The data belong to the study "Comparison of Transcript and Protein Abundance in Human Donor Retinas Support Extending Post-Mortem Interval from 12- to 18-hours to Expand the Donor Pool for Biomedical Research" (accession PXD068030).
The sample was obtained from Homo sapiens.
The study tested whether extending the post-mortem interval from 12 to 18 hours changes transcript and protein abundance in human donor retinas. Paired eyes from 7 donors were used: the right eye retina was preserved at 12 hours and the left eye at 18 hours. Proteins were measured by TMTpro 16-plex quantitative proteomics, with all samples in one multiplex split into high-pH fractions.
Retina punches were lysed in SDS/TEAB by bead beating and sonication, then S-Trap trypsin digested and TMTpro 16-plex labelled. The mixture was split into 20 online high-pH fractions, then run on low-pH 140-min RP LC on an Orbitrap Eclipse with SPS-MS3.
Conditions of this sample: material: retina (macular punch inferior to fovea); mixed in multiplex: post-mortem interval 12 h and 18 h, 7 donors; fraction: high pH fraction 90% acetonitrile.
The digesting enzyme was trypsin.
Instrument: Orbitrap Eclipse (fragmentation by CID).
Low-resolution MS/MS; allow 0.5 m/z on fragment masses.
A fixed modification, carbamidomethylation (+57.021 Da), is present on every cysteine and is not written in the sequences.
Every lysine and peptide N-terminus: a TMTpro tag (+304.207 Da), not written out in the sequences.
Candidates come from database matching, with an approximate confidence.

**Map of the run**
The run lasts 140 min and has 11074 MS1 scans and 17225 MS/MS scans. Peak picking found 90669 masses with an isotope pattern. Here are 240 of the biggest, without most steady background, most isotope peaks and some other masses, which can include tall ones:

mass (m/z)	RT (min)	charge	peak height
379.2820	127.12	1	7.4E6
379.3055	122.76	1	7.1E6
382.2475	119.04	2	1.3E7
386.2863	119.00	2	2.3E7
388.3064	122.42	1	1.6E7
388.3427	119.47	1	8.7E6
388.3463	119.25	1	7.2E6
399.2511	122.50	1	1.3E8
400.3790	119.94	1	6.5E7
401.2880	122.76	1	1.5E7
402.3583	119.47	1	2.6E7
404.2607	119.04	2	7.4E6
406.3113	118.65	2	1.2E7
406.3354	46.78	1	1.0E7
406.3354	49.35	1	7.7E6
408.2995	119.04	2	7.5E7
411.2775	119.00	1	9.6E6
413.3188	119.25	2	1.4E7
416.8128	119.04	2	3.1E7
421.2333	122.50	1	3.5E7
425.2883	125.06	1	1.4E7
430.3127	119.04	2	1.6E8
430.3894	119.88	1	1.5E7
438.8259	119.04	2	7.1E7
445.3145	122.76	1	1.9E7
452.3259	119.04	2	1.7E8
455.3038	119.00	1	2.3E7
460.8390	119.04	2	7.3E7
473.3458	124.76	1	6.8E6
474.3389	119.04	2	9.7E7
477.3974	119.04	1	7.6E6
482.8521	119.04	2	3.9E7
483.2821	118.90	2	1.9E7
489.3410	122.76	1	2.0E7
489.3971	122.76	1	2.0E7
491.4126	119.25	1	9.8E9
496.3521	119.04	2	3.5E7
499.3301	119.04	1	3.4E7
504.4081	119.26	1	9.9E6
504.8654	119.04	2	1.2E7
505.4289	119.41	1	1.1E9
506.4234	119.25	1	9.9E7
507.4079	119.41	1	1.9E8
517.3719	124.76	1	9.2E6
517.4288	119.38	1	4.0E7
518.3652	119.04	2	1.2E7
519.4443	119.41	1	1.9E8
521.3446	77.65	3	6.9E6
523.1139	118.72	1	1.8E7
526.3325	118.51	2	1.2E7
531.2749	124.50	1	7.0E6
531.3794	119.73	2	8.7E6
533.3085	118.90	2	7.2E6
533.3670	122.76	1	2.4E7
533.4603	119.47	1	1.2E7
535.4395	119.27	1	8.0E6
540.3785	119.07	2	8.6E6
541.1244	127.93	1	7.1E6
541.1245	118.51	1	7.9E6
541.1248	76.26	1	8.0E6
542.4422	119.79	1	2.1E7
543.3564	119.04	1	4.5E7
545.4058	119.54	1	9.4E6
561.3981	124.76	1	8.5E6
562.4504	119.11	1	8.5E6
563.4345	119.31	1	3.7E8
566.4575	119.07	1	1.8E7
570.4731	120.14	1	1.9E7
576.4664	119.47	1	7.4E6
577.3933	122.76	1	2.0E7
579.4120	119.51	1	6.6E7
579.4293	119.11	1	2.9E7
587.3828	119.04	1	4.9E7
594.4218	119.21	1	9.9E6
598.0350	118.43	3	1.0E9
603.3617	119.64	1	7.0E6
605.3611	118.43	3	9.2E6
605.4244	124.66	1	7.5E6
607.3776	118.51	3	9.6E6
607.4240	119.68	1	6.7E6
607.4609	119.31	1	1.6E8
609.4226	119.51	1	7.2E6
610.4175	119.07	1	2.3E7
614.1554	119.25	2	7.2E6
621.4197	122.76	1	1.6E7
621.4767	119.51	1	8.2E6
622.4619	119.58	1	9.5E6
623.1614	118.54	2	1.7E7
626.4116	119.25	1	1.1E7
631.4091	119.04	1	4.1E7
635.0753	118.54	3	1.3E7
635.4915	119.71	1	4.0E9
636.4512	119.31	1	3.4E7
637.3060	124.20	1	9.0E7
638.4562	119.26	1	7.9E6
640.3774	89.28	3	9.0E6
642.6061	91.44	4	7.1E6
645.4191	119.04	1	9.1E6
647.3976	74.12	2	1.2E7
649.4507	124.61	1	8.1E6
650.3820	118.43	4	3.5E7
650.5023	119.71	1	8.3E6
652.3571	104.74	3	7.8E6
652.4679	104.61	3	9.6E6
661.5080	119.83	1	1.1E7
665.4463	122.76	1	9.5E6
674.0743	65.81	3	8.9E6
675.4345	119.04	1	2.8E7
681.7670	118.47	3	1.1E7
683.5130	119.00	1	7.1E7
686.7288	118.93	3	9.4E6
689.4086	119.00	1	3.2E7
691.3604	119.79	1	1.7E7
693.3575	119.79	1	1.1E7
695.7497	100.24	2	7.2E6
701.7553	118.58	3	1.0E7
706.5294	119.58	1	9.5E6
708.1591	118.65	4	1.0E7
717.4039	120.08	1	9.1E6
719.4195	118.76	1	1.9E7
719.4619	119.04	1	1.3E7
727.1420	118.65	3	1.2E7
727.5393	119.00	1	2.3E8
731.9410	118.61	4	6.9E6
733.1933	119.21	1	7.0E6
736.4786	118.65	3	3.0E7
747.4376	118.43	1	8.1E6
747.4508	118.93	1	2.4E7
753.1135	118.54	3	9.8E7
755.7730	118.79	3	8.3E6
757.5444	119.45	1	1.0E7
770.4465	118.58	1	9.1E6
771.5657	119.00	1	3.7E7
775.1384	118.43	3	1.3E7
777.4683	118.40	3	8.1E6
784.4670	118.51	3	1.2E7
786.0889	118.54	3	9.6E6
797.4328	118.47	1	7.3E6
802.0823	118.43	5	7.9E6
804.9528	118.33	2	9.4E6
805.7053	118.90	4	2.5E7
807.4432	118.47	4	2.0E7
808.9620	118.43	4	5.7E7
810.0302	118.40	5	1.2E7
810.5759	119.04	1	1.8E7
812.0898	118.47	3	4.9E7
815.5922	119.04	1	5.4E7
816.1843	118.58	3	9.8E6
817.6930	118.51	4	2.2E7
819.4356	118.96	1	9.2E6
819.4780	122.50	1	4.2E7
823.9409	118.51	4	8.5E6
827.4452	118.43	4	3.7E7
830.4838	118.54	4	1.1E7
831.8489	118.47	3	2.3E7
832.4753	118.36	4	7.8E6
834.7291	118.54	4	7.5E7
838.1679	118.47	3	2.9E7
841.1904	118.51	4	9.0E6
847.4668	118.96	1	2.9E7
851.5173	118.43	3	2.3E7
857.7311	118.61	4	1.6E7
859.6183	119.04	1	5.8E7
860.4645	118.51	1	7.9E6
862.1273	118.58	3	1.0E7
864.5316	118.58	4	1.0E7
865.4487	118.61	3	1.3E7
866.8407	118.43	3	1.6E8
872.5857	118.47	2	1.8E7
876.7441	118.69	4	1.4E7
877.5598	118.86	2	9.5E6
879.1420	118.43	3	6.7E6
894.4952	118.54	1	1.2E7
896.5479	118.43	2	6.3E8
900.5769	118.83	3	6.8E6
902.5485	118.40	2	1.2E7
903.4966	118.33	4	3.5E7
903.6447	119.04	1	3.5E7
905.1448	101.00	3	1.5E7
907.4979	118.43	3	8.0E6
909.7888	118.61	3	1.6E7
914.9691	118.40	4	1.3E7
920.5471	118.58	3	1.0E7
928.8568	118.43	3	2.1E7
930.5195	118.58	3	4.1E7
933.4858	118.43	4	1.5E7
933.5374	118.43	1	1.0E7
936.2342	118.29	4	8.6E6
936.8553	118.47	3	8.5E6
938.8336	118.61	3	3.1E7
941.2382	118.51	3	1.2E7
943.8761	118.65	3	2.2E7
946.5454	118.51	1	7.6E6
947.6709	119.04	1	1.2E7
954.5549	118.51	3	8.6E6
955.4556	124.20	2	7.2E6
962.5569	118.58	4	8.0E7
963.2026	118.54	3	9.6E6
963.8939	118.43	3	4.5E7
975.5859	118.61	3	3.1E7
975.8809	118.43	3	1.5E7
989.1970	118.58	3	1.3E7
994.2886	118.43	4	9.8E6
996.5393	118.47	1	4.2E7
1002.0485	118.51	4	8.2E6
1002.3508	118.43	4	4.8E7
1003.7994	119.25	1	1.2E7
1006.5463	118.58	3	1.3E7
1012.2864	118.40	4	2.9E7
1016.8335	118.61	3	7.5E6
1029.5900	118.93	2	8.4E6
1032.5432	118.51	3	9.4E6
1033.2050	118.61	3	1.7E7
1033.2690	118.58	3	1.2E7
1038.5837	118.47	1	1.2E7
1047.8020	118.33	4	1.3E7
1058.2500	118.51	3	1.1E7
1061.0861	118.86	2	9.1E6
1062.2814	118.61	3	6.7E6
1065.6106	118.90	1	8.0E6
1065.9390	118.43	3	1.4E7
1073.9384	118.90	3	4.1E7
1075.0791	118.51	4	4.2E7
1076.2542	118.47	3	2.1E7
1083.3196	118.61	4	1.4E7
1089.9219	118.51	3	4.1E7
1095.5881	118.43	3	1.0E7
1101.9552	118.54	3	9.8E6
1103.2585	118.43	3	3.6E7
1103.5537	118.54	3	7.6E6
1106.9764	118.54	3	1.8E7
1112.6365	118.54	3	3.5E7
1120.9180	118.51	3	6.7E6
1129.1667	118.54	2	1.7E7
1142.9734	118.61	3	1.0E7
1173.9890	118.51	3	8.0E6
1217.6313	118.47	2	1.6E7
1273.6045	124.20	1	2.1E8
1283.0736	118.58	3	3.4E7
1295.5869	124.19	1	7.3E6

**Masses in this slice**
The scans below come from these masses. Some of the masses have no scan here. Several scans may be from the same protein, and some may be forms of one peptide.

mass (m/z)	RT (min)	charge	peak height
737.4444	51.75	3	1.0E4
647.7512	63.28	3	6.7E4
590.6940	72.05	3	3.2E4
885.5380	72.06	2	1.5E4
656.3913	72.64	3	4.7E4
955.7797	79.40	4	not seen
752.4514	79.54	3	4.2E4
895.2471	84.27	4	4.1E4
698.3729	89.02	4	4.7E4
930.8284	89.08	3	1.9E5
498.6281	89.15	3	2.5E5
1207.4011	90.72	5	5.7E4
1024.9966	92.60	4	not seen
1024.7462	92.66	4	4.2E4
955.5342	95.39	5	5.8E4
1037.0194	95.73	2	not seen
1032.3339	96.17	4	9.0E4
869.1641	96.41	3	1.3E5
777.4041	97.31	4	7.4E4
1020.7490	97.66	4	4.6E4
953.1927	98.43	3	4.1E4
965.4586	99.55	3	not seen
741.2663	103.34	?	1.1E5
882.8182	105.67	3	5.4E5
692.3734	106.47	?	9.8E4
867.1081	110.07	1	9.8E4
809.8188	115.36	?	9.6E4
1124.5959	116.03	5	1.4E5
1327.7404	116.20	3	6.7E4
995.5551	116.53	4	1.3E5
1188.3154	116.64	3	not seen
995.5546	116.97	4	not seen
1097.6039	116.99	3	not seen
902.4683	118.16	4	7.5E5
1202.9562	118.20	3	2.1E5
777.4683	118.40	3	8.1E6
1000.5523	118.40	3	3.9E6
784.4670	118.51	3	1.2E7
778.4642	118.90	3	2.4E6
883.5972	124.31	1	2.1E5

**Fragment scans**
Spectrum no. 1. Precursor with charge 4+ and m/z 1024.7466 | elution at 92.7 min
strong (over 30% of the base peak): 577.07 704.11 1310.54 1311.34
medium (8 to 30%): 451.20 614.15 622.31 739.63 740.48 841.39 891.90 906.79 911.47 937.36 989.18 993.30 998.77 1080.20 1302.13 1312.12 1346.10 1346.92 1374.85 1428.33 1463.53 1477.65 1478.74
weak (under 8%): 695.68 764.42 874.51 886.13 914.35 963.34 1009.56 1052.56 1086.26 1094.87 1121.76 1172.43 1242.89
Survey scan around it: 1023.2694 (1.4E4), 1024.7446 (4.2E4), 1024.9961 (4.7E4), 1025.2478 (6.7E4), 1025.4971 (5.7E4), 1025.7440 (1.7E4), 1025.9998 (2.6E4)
Explained peaks:
mz,ion
451.20,y(1) +K
841.39,y(4) +YNL
886.13,y(13)²⁺
1310.54,y(21)²⁺
1346.10,y(22)²⁺ +A
764.42,b(4)
911.47,b(5) +M(ox)
1172.43,b(7) +TC
622.31,b(8)²⁺ +A
704.11,b(9)²⁺ +Y
1477.65,b(10) +A
998.77,b(15)²⁺
937.36,y(5)-NH3
Proposed sequence: SSWVM(ox)TCAYAPSGNYVACGGLDNICSIYNLK [90%]

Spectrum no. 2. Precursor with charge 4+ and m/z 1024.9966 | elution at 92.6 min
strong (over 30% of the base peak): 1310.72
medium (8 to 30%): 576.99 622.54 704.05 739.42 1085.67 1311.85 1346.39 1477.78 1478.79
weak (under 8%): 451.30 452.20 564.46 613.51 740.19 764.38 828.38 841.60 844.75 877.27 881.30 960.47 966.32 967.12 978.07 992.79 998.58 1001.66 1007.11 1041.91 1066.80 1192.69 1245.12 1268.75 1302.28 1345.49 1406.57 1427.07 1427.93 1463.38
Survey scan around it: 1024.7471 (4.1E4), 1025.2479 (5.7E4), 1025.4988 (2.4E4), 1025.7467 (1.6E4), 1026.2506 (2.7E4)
Explained peaks:
mz,ion
564.46,y(2) +LK
841.60,y(4) +YN
1001.66,y(15)²⁺
1427.07,y(23)²⁺
764.38,b(4)
622.54,b(8)²⁺
1406.57,b(9) +Y
704.05,b(9)²⁺
1477.78,b(10) +A
739.42,b(10)²⁺
998.58,b(15)²⁺
1478.79,b(10) isotope
Proposed sequence: SSWVM(ox)TCAYAPSGNYVACGGLDNICSIYNLK picked at isotope +1 [80%]

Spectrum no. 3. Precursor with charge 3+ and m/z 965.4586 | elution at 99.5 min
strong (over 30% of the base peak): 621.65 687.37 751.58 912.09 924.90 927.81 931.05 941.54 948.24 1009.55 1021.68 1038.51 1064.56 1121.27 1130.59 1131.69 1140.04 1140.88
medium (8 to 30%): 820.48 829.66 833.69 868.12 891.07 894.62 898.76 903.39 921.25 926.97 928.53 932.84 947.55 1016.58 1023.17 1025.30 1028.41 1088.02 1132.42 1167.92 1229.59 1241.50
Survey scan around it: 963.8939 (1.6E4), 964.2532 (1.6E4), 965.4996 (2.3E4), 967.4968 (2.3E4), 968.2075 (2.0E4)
Explained peaks: no assignments
Proposed sequence: no confident match

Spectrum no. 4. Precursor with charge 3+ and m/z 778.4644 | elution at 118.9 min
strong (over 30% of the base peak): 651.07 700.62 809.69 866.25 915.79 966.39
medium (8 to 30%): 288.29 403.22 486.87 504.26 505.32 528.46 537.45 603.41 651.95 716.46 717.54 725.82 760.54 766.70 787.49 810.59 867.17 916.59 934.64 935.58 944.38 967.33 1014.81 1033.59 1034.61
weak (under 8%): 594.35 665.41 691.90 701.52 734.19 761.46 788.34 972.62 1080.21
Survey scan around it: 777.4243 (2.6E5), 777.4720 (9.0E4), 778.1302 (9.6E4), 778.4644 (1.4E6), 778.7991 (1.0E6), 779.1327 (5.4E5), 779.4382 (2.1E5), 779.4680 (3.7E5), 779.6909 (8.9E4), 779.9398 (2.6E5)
Explained peaks:
mz,ion
288.29,y(2) +LR
403.22,y(3) +D
504.26,y(4) +T
603.41,y(5) +V
716.46,y(6) +L
787.49,y(7) +A
934.64,y(8) +F
1033.59,y(9) +V
972.62,b(7)
486.87,b(7)²⁺
537.45,b(8)²⁺ +T
594.35,b(9)²⁺ +N
651.07,b(10)²⁺ +L
700.62,b(11)²⁺ +V
809.69,b(13)²⁺ +FA
866.25,b(14)²⁺ +L
915.79,b(15)²⁺ +V
966.39,b(16)²⁺ +T
1080.21,b(18)²⁺ +DL
1014.81,b(17)-H2O²⁺
760.54,a(5)
505.32,y(4) isotope
717.54,y(6) isotope
788.34,y(7) isotope
935.58,y(8) isotope
1034.61,y(9) isotope
Proposed sequence: LAVAEALTNLVFALVTDLR [99%]

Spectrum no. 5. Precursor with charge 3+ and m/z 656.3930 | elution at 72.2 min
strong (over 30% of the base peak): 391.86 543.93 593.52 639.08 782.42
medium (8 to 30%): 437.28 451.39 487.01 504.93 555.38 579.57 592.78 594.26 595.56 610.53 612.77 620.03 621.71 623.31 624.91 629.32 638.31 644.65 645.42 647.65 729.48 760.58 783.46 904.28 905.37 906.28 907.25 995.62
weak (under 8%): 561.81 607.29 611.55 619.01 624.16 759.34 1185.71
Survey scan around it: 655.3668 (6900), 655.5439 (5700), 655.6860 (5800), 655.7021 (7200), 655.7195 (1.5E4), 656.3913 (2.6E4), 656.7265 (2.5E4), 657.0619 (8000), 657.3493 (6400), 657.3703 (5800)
Explained peaks:
mz,ion
782.42,y(7)
391.86,y(7)²⁺
995.62,y(9) +NV
760.58,b(4)
543.93,b(7)²⁺ +IVN
1185.71,b(8) +V
593.52,b(8)²⁺
595.56,y(11)-H2O²⁺
487.01,b(6)²⁺ or y(4)
783.46,y(7) isotope
Proposed sequence: DIQVIVNVPPTIQAR [90%]

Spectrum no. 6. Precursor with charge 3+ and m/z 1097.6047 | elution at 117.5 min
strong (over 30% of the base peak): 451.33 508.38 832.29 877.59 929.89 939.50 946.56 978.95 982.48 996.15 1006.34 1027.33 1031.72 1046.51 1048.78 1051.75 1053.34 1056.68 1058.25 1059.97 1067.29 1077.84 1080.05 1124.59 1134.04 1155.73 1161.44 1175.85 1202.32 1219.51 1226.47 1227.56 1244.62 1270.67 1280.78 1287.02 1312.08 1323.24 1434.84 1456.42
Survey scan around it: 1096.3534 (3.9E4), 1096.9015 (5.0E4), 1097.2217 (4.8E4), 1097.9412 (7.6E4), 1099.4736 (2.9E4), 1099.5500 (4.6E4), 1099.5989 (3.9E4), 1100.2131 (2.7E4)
Explained peaks:
mz,ion
451.33,y(1) +K
508.38,y(2) +G
982.48,y(6)
1434.84,y(10)
1006.34,y(15)²⁺
1124.59,b(8)
1280.78,b(10) +GV
Proposed sequence: YVWAATAGGVFQSITPIEIDM(ox)IVGK [90%]

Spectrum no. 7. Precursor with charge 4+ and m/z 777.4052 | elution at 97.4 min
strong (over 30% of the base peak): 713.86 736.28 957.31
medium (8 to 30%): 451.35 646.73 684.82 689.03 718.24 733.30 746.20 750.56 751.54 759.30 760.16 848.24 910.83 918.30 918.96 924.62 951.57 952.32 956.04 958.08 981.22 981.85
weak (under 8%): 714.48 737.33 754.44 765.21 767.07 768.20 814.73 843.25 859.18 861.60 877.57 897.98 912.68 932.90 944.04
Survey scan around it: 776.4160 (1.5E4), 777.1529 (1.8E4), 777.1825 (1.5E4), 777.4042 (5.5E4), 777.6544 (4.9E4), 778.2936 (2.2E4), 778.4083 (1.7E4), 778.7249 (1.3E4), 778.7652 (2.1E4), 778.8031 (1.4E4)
Explained peaks:
mz,ion
451.35,y(1) +K
713.86,y(10)²⁺
951.57,y(7)-H2O
754.44,y(11)-H2O²⁺
Proposed sequence: NEPYLEAACNDVDRWPAPVPGK [60%]

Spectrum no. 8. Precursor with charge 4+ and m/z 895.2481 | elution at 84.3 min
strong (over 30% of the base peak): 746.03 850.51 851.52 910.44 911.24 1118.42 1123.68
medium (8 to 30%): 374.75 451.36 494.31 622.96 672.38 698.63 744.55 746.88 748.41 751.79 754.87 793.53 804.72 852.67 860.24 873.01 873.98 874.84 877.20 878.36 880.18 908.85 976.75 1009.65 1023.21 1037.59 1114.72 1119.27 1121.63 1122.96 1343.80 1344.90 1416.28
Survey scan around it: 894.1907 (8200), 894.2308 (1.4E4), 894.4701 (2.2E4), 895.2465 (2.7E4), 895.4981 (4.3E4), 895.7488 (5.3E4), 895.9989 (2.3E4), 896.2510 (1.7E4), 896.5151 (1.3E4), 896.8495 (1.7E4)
Explained peaks:
mz,ion
451.36,y(1) +K
748.41,y(4) +PTV
374.75,y(4)²⁺
1121.63,y(7) +PEF
1118.42,y(14)²⁺
746.03,y(14)³⁺
910.44,y(19)³⁺
850.51,b(5)
622.96,b(9)²⁺
1343.80,b(10) +V
672.38,b(10)²⁺
1122.96,b(15)²⁺
851.52,b(5) isotope
Proposed sequence: AFDLVPPEAVPEQKDPDPEFPTVK [90%]

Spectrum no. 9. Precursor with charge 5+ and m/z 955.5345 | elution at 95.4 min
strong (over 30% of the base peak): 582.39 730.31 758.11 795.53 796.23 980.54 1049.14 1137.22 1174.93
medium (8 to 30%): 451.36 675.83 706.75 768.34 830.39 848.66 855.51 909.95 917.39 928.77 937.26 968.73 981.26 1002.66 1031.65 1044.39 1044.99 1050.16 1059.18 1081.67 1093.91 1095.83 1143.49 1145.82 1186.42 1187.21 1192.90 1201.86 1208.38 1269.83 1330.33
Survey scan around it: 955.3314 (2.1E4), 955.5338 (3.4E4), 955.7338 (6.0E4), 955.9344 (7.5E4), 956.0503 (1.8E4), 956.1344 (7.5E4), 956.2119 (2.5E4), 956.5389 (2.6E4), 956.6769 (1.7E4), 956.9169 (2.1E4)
Explained peaks:
mz,ion
451.36,y(1) +K
582.39,y(2) +M
768.34,y(4) +DA
855.51,y(5) +S
1081.67,y(7) +II
1059.18,b(14)²⁺
1201.86,b(17)²⁺ +ATI
1137.22,b(24)³⁺
1174.93,b(25)³⁺ +I
1031.65,b(4)-H2O
1192.90,b(17)-H2O²⁺
Proposed sequence: QSKPVTTPEEIAQVATISAN(deam)GDKEIGNIISDAMK [60%]; alternatively QSKPVTTPEEIAQVATISANGDKEIGN(deam)IISDAMK [20%]

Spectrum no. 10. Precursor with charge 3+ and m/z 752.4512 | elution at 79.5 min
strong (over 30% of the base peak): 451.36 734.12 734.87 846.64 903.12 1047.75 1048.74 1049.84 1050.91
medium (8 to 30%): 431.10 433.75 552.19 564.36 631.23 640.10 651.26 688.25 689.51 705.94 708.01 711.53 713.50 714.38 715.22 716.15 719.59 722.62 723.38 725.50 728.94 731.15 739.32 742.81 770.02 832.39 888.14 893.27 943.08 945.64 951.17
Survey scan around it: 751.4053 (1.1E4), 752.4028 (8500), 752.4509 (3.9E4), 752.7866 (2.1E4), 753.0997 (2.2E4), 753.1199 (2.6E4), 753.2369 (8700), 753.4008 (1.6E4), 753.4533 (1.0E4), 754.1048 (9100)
Explained peaks:
mz,ion
451.36,y(1) +K
564.36,y(2) +L
433.75,b(2)²⁺ +EK
640.10,b(5)²⁺ +PWE
689.51,b(6)²⁺ +V
846.64,b(8)²⁺ +QW
903.12,b(9)²⁺ +L
945.64,b(3)-H2O
Proposed sequence: EKPWEVQWLK [95%]

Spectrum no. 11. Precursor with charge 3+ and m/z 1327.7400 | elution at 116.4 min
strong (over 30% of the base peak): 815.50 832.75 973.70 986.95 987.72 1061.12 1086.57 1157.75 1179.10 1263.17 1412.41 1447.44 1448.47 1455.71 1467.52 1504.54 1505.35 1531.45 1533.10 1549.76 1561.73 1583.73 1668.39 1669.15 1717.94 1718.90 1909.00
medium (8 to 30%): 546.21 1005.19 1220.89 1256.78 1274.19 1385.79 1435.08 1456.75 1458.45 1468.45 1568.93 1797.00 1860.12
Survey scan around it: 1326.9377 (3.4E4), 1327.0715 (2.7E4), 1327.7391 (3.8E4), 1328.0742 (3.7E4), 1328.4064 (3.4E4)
Explained peaks:
mz,ion
546.21,y(6)
815.50,y(9) +GLV
1086.57,y(12) +LGT
1157.75,y(13) +A
1256.78,y(14) +V
1455.71,y(17) +AGA
1061.12,y(24)²⁺
832.75,b(12)²⁺
986.95,b(15)²⁺ +PVL
1263.17,b(21)²⁺
1412.41,b(25)²⁺
1533.10,b(28)²⁺ +ALG
1583.73,b(29)²⁺ +T
1668.39,b(31)²⁺ +GL
1717.94,b(32)²⁺ +V
973.70,y(11) or b(6)
1504.54,y(32)²⁺ or b(27)²⁺
1860.12,b(14) or b(36)²⁺
1456.75,y(17) isotope
Proposed sequence: HLGTFLAPSCQFPVLPQ(deam)AALAAGAVALGTGLVGVGASR picked at isotope +1 [35%]; alternatively HLGTFLAPSCQ(deam)FPVLPQAALAAGAVALGTGLVGVGASR picked at isotope +1 [30%]; alternatively HLGTFLAPSCQFPVLPQAALAAGAVALGTGLVGVGASR picked at isotope +2 [25%]

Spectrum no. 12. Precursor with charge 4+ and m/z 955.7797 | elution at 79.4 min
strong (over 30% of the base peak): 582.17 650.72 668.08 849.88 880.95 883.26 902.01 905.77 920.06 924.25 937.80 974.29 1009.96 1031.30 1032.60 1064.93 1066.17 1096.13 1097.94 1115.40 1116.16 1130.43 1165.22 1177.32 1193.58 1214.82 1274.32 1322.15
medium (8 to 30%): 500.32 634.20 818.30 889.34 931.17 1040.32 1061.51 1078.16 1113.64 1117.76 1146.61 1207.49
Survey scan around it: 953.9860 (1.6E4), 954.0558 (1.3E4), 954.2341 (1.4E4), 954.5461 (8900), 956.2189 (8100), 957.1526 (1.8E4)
Explained peaks:
mz,ion
1009.96,y(15)²⁺
818.30,b(5)
1207.49,b(8) +NCD
Proposed sequence: VTTVLNCDHILVMGNGKVVEFDRPEVLR picked at isotope +1 [35%]

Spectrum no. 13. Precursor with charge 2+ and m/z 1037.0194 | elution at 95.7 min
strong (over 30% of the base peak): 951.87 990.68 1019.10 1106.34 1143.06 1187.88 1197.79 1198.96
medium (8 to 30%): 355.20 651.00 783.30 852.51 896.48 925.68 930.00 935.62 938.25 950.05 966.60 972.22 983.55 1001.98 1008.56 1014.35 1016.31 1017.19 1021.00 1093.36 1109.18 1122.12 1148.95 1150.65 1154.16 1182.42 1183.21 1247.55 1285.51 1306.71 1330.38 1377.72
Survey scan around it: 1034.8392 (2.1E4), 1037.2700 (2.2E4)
Explained peaks: no assignments
Proposed sequence: no confident match

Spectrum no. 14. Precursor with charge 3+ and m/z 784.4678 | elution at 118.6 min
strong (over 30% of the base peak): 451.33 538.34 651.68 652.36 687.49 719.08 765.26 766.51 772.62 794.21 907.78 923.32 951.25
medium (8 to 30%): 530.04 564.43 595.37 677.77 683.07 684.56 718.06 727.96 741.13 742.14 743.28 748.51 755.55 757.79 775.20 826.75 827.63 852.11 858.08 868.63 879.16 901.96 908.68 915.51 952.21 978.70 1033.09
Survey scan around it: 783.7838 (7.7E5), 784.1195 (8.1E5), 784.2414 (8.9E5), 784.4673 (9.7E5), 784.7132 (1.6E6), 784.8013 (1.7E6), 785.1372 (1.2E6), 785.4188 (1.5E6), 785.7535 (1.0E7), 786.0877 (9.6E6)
Explained peaks:
mz,ion
451.33,y(1) +K
538.34,y(2) +S
765.26,y(4) +NL
978.70,y(6) +NV
595.37,b(8)²⁺
652.36,b(9)²⁺ +L
687.49,b(10)²⁺ +A
794.21,b(12)²⁺ +NV
907.78,b(14)²⁺ +NL
951.25,b(15)²⁺ +S
748.51,y(4)-NH3
Proposed sequence: GIDIIIEMLANVNLSK [90%]

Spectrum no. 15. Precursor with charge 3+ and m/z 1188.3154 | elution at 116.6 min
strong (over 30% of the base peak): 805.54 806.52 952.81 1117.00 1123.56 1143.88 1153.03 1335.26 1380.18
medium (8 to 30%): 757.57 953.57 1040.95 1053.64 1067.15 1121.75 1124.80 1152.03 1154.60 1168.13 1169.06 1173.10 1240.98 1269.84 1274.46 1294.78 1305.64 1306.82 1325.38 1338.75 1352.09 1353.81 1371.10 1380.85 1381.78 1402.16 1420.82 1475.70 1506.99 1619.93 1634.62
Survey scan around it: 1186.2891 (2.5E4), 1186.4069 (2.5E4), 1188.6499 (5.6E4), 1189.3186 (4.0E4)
Explained peaks:
mz,ion
805.54,y(5)
952.81,y(6) +F
1123.56,b(7)
1506.99,b(12)
1619.93,b(13) +I
1168.13,b(21)²⁺
1380.18,b(24)²⁺ +YLF
1240.98,b(22)-H2O²⁺
806.52,y(5) isotope
Proposed sequence: YLQTALEGLGGVIDAGGETQGYLFPSGLK [60%]

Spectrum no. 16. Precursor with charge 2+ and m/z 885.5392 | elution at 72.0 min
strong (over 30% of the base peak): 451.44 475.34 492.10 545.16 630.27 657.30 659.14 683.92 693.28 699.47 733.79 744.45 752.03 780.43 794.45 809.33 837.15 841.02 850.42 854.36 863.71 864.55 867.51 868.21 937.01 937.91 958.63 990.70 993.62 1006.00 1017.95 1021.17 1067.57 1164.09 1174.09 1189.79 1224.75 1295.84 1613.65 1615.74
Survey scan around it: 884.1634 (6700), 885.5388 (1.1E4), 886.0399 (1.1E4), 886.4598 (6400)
Explained peaks:
mz,ion
451.44,y(1) +K
794.45,y(4) +TEL
990.70,y(6) +PV
1224.75,y(8) +FS
1295.84,y(9) +A
475.34,b(2) +AV
780.43,b(5) +AFS
958.63,b(7)-H2O
Proposed sequence: AVAFSPVTELK [99%]

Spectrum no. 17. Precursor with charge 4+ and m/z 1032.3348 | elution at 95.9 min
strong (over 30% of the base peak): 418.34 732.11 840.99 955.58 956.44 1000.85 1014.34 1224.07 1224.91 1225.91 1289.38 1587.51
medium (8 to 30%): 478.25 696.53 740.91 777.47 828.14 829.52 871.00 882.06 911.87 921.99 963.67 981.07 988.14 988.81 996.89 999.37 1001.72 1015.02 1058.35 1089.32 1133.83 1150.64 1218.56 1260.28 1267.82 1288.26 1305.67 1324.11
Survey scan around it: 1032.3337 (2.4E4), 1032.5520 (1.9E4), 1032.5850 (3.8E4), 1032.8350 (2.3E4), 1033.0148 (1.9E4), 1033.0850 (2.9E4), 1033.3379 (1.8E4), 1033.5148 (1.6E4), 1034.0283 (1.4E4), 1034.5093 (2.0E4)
Explained peaks:
mz,ion
955.58,y(7)
478.25,y(7)²⁺
1225.91,y(10) +AQA
1224.07,y(23)²⁺
418.34,b(1) +L
840.99,b(15)²⁺
1288.26,b(24)²⁺
740.91,y(13)²⁺ or b(13)²⁺
1324.11,y(25)²⁺ or b(25)²⁺
956.44,y(7) isotope
Proposed sequence: LPPGVDPAAVTSALSPEGVLSIQAAPASAQAPPPAAAK [60%]

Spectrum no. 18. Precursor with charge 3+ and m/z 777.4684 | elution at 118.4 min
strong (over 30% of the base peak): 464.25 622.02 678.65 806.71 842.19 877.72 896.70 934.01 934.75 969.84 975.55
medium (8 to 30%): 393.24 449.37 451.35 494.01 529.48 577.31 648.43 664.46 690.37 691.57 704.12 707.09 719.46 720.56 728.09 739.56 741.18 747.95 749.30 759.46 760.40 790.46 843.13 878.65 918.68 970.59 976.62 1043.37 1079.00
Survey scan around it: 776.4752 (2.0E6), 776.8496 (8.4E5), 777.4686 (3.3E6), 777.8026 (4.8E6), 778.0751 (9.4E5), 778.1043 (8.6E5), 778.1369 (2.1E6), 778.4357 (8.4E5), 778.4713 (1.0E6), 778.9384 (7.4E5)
Explained peaks:
mz,ion
393.24,y(3) +FAR
464.25,y(4) +A
577.31,y(5) +L
648.43,y(6) +A
719.46,y(7) +A
790.46,y(8) +A
918.68,y(9) +Q
975.55,y(10) +G
494.01,b(7)²⁺
622.02,b(10)²⁺ +AQG
678.65,b(11)²⁺ +I
707.09,b(12)²⁺ +G
806.71,b(14)²⁺ +QA
842.19,b(15)²⁺ +A
877.72,b(16)²⁺ +A
934.01,b(17)²⁺ +L
969.84,b(18)²⁺ +A
1043.37,b(19)²⁺ +F
1079.00,b(20)²⁺ +A
720.56,y(7) isotope
976.62,y(10) isotope
Proposed sequence: VIILTAAAQGIGQAAALAFAR [90%]

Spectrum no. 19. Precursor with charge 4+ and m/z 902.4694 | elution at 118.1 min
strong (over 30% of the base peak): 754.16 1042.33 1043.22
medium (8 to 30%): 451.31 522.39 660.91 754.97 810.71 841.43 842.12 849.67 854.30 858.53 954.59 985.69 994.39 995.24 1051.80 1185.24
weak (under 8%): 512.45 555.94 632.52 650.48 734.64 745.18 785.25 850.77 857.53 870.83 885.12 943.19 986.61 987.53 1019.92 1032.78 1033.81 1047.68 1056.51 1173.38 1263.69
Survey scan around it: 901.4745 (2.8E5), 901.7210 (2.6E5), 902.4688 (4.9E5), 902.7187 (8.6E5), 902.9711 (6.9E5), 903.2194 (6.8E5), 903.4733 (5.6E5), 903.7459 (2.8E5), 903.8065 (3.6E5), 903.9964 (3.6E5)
Explained peaks:
mz,ion
451.31,y(1) +K
522.39,y(2) +A
650.48,y(3) +Q
512.45,y(6)²⁺ +PFE
555.94,y(7)²⁺ +S
754.16,y(11)²⁺
810.71,y(12)²⁺ +I
854.30,y(13)²⁺ +S
954.59,y(15)²⁺ +SN
1019.92,y(16)²⁺ +M
1263.69,b(9)
660.91,b(10)²⁺ +G
994.39,b(16)²⁺
885.12,b(14)-H2O²⁺
985.69,b(16)-H2O²⁺
1042.33,b(17)-H2O²⁺
Proposed sequence: AAVVLCMDVGFTMSNSIPGIESPFEQAK [90%]

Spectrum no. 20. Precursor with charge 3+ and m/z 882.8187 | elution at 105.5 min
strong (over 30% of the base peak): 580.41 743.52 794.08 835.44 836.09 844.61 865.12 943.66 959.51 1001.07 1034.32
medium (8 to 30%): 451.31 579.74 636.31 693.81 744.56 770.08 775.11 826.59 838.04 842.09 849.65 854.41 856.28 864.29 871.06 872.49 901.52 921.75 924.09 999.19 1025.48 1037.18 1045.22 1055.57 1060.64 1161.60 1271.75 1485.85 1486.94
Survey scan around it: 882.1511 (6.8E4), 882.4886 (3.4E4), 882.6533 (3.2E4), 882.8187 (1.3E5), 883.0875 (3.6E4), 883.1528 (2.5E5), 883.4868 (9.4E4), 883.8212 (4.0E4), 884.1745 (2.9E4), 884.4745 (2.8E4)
Explained peaks:
mz,ion
451.31,y(1) +K
580.41,y(2) +E
872.49,y(4) +EY
959.51,y(5) +S
1060.64,y(6) +T
1161.60,y(7) +T
901.52,b(5)
1271.75,b(8) +EQL
636.31,b(8)²⁺
693.81,b(9)²⁺ +D
1485.85,b(10) +V
794.08,b(11)²⁺ +T
844.61,b(12)²⁺ +T
1034.32,b(15)²⁺ +SEY
854.41,y(4)-H2O
835.44,b(12)-H2O²⁺
943.66,b(14)-H2O²⁺
743.52,y(3) or b(10)²⁺
1486.94,b(10) isotope
Proposed sequence: IQEIIEQLDVTTSEYEK [99%]

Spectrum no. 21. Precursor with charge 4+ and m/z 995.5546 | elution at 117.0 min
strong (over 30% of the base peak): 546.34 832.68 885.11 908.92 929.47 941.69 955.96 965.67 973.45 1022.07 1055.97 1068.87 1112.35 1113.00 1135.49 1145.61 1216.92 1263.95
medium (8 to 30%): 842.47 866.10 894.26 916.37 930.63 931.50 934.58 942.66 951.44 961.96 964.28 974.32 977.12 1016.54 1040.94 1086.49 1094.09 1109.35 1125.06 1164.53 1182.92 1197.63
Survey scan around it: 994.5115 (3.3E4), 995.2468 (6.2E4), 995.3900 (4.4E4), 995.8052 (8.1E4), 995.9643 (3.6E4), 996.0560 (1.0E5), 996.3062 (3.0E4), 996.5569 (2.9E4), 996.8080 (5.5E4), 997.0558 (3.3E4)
Explained peaks:
mz,ion
546.34,y(6)
916.37,y(10)
1086.49,y(12) +LG
955.96,y(22)²⁺
832.68,b(12)²⁺
842.47,b(5)-H2O
1016.54,a(7)
973.45,y(11) or b(6)
Proposed sequence: HLGTFLAPSCQFPVLPQAALAAGAVALGTGLVGVGASR [60%]

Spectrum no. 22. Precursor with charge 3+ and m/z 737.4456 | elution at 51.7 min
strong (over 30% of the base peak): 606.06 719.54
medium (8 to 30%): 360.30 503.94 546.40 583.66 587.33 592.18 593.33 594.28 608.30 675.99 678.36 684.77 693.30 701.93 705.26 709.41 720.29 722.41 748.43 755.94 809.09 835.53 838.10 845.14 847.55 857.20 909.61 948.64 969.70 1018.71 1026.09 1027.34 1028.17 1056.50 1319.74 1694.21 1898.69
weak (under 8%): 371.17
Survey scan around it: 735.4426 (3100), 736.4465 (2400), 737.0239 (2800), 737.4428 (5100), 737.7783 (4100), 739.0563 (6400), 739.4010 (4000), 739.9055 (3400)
Explained peaks: no assignments
Proposed sequence: unidentified

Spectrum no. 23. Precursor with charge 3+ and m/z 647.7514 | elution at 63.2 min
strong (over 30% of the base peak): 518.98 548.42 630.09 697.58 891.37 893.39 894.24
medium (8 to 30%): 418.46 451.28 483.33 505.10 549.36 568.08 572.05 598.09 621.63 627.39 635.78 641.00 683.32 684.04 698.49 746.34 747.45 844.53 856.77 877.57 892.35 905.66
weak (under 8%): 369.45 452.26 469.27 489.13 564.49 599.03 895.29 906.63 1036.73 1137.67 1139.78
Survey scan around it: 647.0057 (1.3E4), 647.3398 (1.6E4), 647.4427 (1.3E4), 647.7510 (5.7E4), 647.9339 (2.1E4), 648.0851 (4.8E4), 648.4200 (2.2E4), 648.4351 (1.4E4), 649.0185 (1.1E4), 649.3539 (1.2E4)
Explained peaks:
mz,ion
451.28,y(1) +K
548.42,y(2) +P
905.66,y(5) +PFI
489.13,y(6)²⁺ +A
369.45,b(1)²⁺ +K
483.33,b(3)²⁺ +VE
1036.73,b(4) +A
518.98,b(4)²⁺
641.00,b(6)²⁺ +PF
697.58,b(7)²⁺ +I
746.34,b(8)²⁺ +P
452.26,y(1) isotope
549.36,y(2) isotope
906.63,y(5) isotope
Proposed sequence: KVEAPFIPK [99%]

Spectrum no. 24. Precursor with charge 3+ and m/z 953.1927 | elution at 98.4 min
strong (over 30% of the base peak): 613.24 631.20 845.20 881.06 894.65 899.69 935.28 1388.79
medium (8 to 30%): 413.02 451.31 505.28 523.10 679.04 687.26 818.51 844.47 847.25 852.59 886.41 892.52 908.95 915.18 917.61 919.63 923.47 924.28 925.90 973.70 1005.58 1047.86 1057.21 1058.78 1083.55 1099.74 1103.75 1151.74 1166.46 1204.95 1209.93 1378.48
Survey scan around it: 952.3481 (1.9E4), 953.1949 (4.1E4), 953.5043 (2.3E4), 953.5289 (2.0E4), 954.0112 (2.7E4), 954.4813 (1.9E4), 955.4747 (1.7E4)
Explained peaks:
mz,ion
451.31,y(1) +K
1388.79,y(10)
894.65,b(5)
679.04,b(9)²⁺
818.51,y(5)-H2O
973.70,y(15)-H2O²⁺
Proposed sequence: QQFEGYGLEIPDILNASNLK [60%]

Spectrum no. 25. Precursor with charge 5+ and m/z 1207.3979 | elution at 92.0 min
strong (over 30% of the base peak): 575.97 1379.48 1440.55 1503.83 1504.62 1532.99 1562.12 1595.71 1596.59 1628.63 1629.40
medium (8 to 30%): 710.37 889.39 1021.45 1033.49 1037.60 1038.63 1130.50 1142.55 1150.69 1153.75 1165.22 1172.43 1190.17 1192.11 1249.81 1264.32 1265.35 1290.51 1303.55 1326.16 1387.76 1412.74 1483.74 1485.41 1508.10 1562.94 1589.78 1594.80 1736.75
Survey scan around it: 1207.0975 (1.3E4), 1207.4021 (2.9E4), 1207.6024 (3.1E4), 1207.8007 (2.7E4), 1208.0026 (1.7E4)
Explained peaks: no assignments
Proposed sequence: none found

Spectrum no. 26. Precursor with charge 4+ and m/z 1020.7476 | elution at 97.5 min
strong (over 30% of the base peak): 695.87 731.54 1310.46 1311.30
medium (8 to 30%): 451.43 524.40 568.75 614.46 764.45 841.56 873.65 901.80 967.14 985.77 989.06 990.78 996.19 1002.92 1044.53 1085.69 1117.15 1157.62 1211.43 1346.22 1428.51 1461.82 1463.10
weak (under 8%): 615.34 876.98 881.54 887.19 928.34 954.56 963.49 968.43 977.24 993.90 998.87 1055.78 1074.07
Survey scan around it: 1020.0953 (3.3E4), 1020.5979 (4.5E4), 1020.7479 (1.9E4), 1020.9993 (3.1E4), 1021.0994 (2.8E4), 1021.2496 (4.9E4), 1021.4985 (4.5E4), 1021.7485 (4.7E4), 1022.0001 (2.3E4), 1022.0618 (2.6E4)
Relative to scan 1, the neutral mass is about 16.00 Da lighter. Shared peaks include scan 1's b(4), y(1), y(4) and y(21)²⁺. Moved by the same mass, divided by the ion's charge: that scan's b(8)²⁺ to 614.46, b(9)²⁺ to 695.87, b(10) to 1461.82, b(15)²⁺ to 990.78.
Explained peaks:
mz,ion
451.43,y(1) +K
841.56,y(4) +YNL
954.56,y(5) +I
1310.46,y(21)²⁺
1463.10,y(24)²⁺ +AYA
764.45,b(4)
614.46,b(8)²⁺
695.87,b(9)²⁺ +Y
1461.82,b(10) +A
731.54,b(10)²⁺
990.78,b(15)²⁺
Proposed sequence: SSWVMTCAYAPSGNYVACGGLDNICSIYNLK [90%]

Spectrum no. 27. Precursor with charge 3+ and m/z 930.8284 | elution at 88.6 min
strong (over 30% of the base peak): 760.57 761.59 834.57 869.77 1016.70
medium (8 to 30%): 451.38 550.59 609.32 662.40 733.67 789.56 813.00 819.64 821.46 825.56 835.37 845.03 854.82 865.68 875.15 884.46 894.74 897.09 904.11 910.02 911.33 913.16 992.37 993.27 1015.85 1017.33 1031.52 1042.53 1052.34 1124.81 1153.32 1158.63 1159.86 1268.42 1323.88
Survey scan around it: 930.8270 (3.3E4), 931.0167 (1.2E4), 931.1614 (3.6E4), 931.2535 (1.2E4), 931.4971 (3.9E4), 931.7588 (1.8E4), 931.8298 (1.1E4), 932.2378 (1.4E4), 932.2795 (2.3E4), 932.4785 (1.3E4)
Explained peaks:
mz,ion
451.38,y(1) +K
550.59,y(2) +V
760.57,y(4) +PI
1042.53,y(16)²⁺
821.46,b(5)
1323.88,b(10)
662.40,b(10)²⁺
834.57,b(13)²⁺ +CLA
869.77,b(14)²⁺ +A
825.56,b(13)-H2O²⁺
609.32,a(3)
761.59,y(4) isotope
Proposed sequence: GCDALNSSLTCLAAEYPIVK [90%]

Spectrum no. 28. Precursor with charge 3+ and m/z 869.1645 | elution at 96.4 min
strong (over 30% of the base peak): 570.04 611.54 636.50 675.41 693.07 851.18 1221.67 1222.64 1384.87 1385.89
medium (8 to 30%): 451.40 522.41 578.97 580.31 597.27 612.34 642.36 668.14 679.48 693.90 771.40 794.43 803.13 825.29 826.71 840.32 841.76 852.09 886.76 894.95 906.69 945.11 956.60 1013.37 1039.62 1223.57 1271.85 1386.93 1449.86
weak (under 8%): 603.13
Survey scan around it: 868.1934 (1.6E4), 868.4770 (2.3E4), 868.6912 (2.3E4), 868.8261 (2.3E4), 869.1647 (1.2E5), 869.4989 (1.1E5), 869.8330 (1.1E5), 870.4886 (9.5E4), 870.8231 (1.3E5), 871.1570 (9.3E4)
Explained peaks:
mz,ion
451.40,y(1) +K
580.31,y(2) +E
679.48,y(3) +V
794.43,y(4) +D
1221.67,y(8)
611.54,y(8)²⁺
668.14,y(9)²⁺ +I
1449.86,y(10) +D
825.29,y(12)²⁺ +SI
675.41,b(4)
956.60,b(7) +PIA
522.41,b(8)²⁺ +S
578.97,b(9)²⁺ +I
1271.85,b(10) +D
636.50,b(10)²⁺
1384.87,b(11) +I
693.07,b(11)²⁺
906.69,b(15)²⁺
570.04,b(9)-H2O²⁺
1222.64,y(8) isotope
1385.89,b(11) isotope
Proposed sequence: GLTVPIASIDIPSGWDVEK [99%]

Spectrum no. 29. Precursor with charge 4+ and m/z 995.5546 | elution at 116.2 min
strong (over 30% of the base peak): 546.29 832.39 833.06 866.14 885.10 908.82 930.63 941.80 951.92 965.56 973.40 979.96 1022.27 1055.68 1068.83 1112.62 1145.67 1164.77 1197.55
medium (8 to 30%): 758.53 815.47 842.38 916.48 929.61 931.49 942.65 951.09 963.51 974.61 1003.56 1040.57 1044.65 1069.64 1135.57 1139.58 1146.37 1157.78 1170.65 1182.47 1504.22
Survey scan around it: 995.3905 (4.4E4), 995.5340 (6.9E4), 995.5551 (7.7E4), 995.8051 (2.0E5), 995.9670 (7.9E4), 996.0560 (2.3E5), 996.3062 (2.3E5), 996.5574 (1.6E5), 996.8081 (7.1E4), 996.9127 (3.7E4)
Explained peaks:
mz,ion
546.29,y(6)
758.53,y(8) +LV
815.47,y(9) +G
916.48,y(10) +T
973.40,y(11) +G
1157.78,y(13) +AL
1044.65,b(7)
832.39,b(12)²⁺
930.63,b(14)²⁺ +PV
1135.57,b(18)²⁺
1170.65,b(19)²⁺ +A
1139.58,y(13)-H2O
842.38,b(5)-H2O
1504.22,y(32)²⁺ or b(27)²⁺
Proposed sequence: HLGTFLAPSCQFPVLPQAALAAGAVALGTGLVGVGASR [90%]

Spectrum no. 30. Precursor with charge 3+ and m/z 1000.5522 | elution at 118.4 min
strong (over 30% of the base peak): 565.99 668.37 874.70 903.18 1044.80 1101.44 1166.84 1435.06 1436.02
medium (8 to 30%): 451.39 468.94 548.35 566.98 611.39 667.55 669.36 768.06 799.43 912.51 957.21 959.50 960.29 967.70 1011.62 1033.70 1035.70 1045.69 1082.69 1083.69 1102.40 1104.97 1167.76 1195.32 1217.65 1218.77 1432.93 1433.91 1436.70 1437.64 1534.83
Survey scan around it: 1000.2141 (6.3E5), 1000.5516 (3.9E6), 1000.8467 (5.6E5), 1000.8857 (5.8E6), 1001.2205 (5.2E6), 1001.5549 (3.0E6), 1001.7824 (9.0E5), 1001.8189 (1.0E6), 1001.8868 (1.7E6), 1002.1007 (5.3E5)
Explained peaks:
mz,ion
451.39,y(1) +K
611.39,y(2) +C
668.37,y(3) +G
799.43,y(4) +M
912.51,y(5) +I
1011.62,y(6) +V
1082.69,y(7) +A
1217.65,b(9)
1534.83,b(12) +FGL
768.06,b(12)²⁺
874.70,b(15)²⁺ +GGV
903.18,b(16)²⁺ +G
959.50,b(17)²⁺ +L
1044.80,b(19)²⁺ +AV
1101.44,b(20)²⁺ +I
1166.84,b(21)²⁺ +M
1195.32,b(22)²⁺ +G
1035.70,b(19)-H2O²⁺
669.36,y(3) isotope
Proposed sequence: LEPGSVCAVFGLGGVGLAVIMGCK [90%]

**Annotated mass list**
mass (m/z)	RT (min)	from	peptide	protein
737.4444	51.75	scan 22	unknown	-
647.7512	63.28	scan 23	KVEAPFIPK	PRKACA (or a close relative)
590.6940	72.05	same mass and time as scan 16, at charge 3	AVAFSPVTELK	PFKL
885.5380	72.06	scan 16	AVAFSPVTELK	PFKL
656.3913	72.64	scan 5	DIQVIVNVPPTIQAR	NCAM1
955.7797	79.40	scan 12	VTTVLNCDHILVMGNGKVVEFDRPEVLR picked at isotope +1 (only a guess)	-
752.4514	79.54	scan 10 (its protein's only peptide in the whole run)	EKPWEVQWLK	AIPL1 (rests on one peptide)
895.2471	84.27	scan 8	AFDLVPPEAVPEQKDPDPEFPTVK	PGM2
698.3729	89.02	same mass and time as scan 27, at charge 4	GCDALNSSLTCLAAEYPIVK	PDC
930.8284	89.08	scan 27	GCDALNSSLTCLAAEYPIVK	PDC
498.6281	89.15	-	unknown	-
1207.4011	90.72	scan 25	unknown	-
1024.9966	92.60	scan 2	SSWVM(ox)TCAYAPSGNYVACGGLDNICSIYNLK picked at isotope +1 (uncertain)	GNB1 (or a close relative), if the peptide is right
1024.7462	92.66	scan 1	SSWVM(ox)TCAYAPSGNYVACGGLDNICSIYNLK	GNB1 (or a close relative)
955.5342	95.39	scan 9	QSKPVTTPEEIAQVATISAN(deam)GDKEIGNIISDAMK (site uncertain)	HSPD1
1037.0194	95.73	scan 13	unknown	-
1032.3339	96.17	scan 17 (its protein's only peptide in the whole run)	LPPGVDPAAVTSALSPEGVLSIQAAPASAQAPPPAAAK (uncertain)	HSPB6, if the peptide is right (rests on one peptide)
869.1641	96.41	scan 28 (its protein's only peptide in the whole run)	GLTVPIASIDIPSGWDVEK	NAXE (rests on one peptide)
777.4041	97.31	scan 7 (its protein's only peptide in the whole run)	NEPYLEAACNDVDRWPAPVPGK (uncertain)	DENND6A, if the peptide is right (rests on one peptide)
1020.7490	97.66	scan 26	SSWVMTCAYAPSGNYVACGGLDNICSIYNLK	GNB1 (or a close relative)
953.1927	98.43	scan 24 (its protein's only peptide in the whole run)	QQFEGYGLEIPDILNASNLK (uncertain)	TMA16, if the peptide is right (rests on one peptide)
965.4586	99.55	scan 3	unknown	-
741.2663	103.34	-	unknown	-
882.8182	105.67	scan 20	IQEIIEQLDVTTSEYEK	HSPD1
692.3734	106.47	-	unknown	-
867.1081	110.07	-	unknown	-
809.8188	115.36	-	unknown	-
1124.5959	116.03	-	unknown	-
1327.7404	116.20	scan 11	HLGTFLAPSCQFPVLPQ(deam)AALAAGAVALGTGLVGVGASR picked at isotope +1 (uncertain)	ROM1
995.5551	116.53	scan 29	HLGTFLAPSCQFPVLPQAALAAGAVALGTGLVGVGASR	ROM1
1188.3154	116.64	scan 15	YLQTALEGLGGVIDAGGETQGYLFPSGLK (uncertain)	ROM1, if the peptide is right
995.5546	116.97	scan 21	HLGTFLAPSCQFPVLPQAALAAGAVALGTGLVGVGASR (uncertain)	ROM1, if the peptide is right
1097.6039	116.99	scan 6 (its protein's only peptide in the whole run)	YVWAATAGGVFQSITPIEIDM(ox)IVGK	PFN2 (rests on one peptide)
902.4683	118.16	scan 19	AAVVLCMDVGFTMSNSIPGIESPFEQAK	XRCC5
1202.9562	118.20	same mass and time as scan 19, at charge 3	AAVVLCMDVGFTMSNSIPGIESPFEQAK	XRCC5
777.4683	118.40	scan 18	VIILTAAAQGIGQAAALAFAR	BDH2
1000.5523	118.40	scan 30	LEPGSVCAVFGLGGVGLAVIMGCK	ADH5
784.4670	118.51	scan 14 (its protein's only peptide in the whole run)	GIDIIIEMLANVNLSK	CRYZ (rests on one peptide)
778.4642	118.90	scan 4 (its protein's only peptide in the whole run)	LAVAEALTNLVFALVTDLR	PFAS (rests on one peptide)
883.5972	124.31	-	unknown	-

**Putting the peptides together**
- Scans 9 and 20: 2 peptides of 60 kDa heat shock protein, mitochondrial (HSPD1, P10809). These scans cover residues 158-191 and 371-387 of its 573 residues.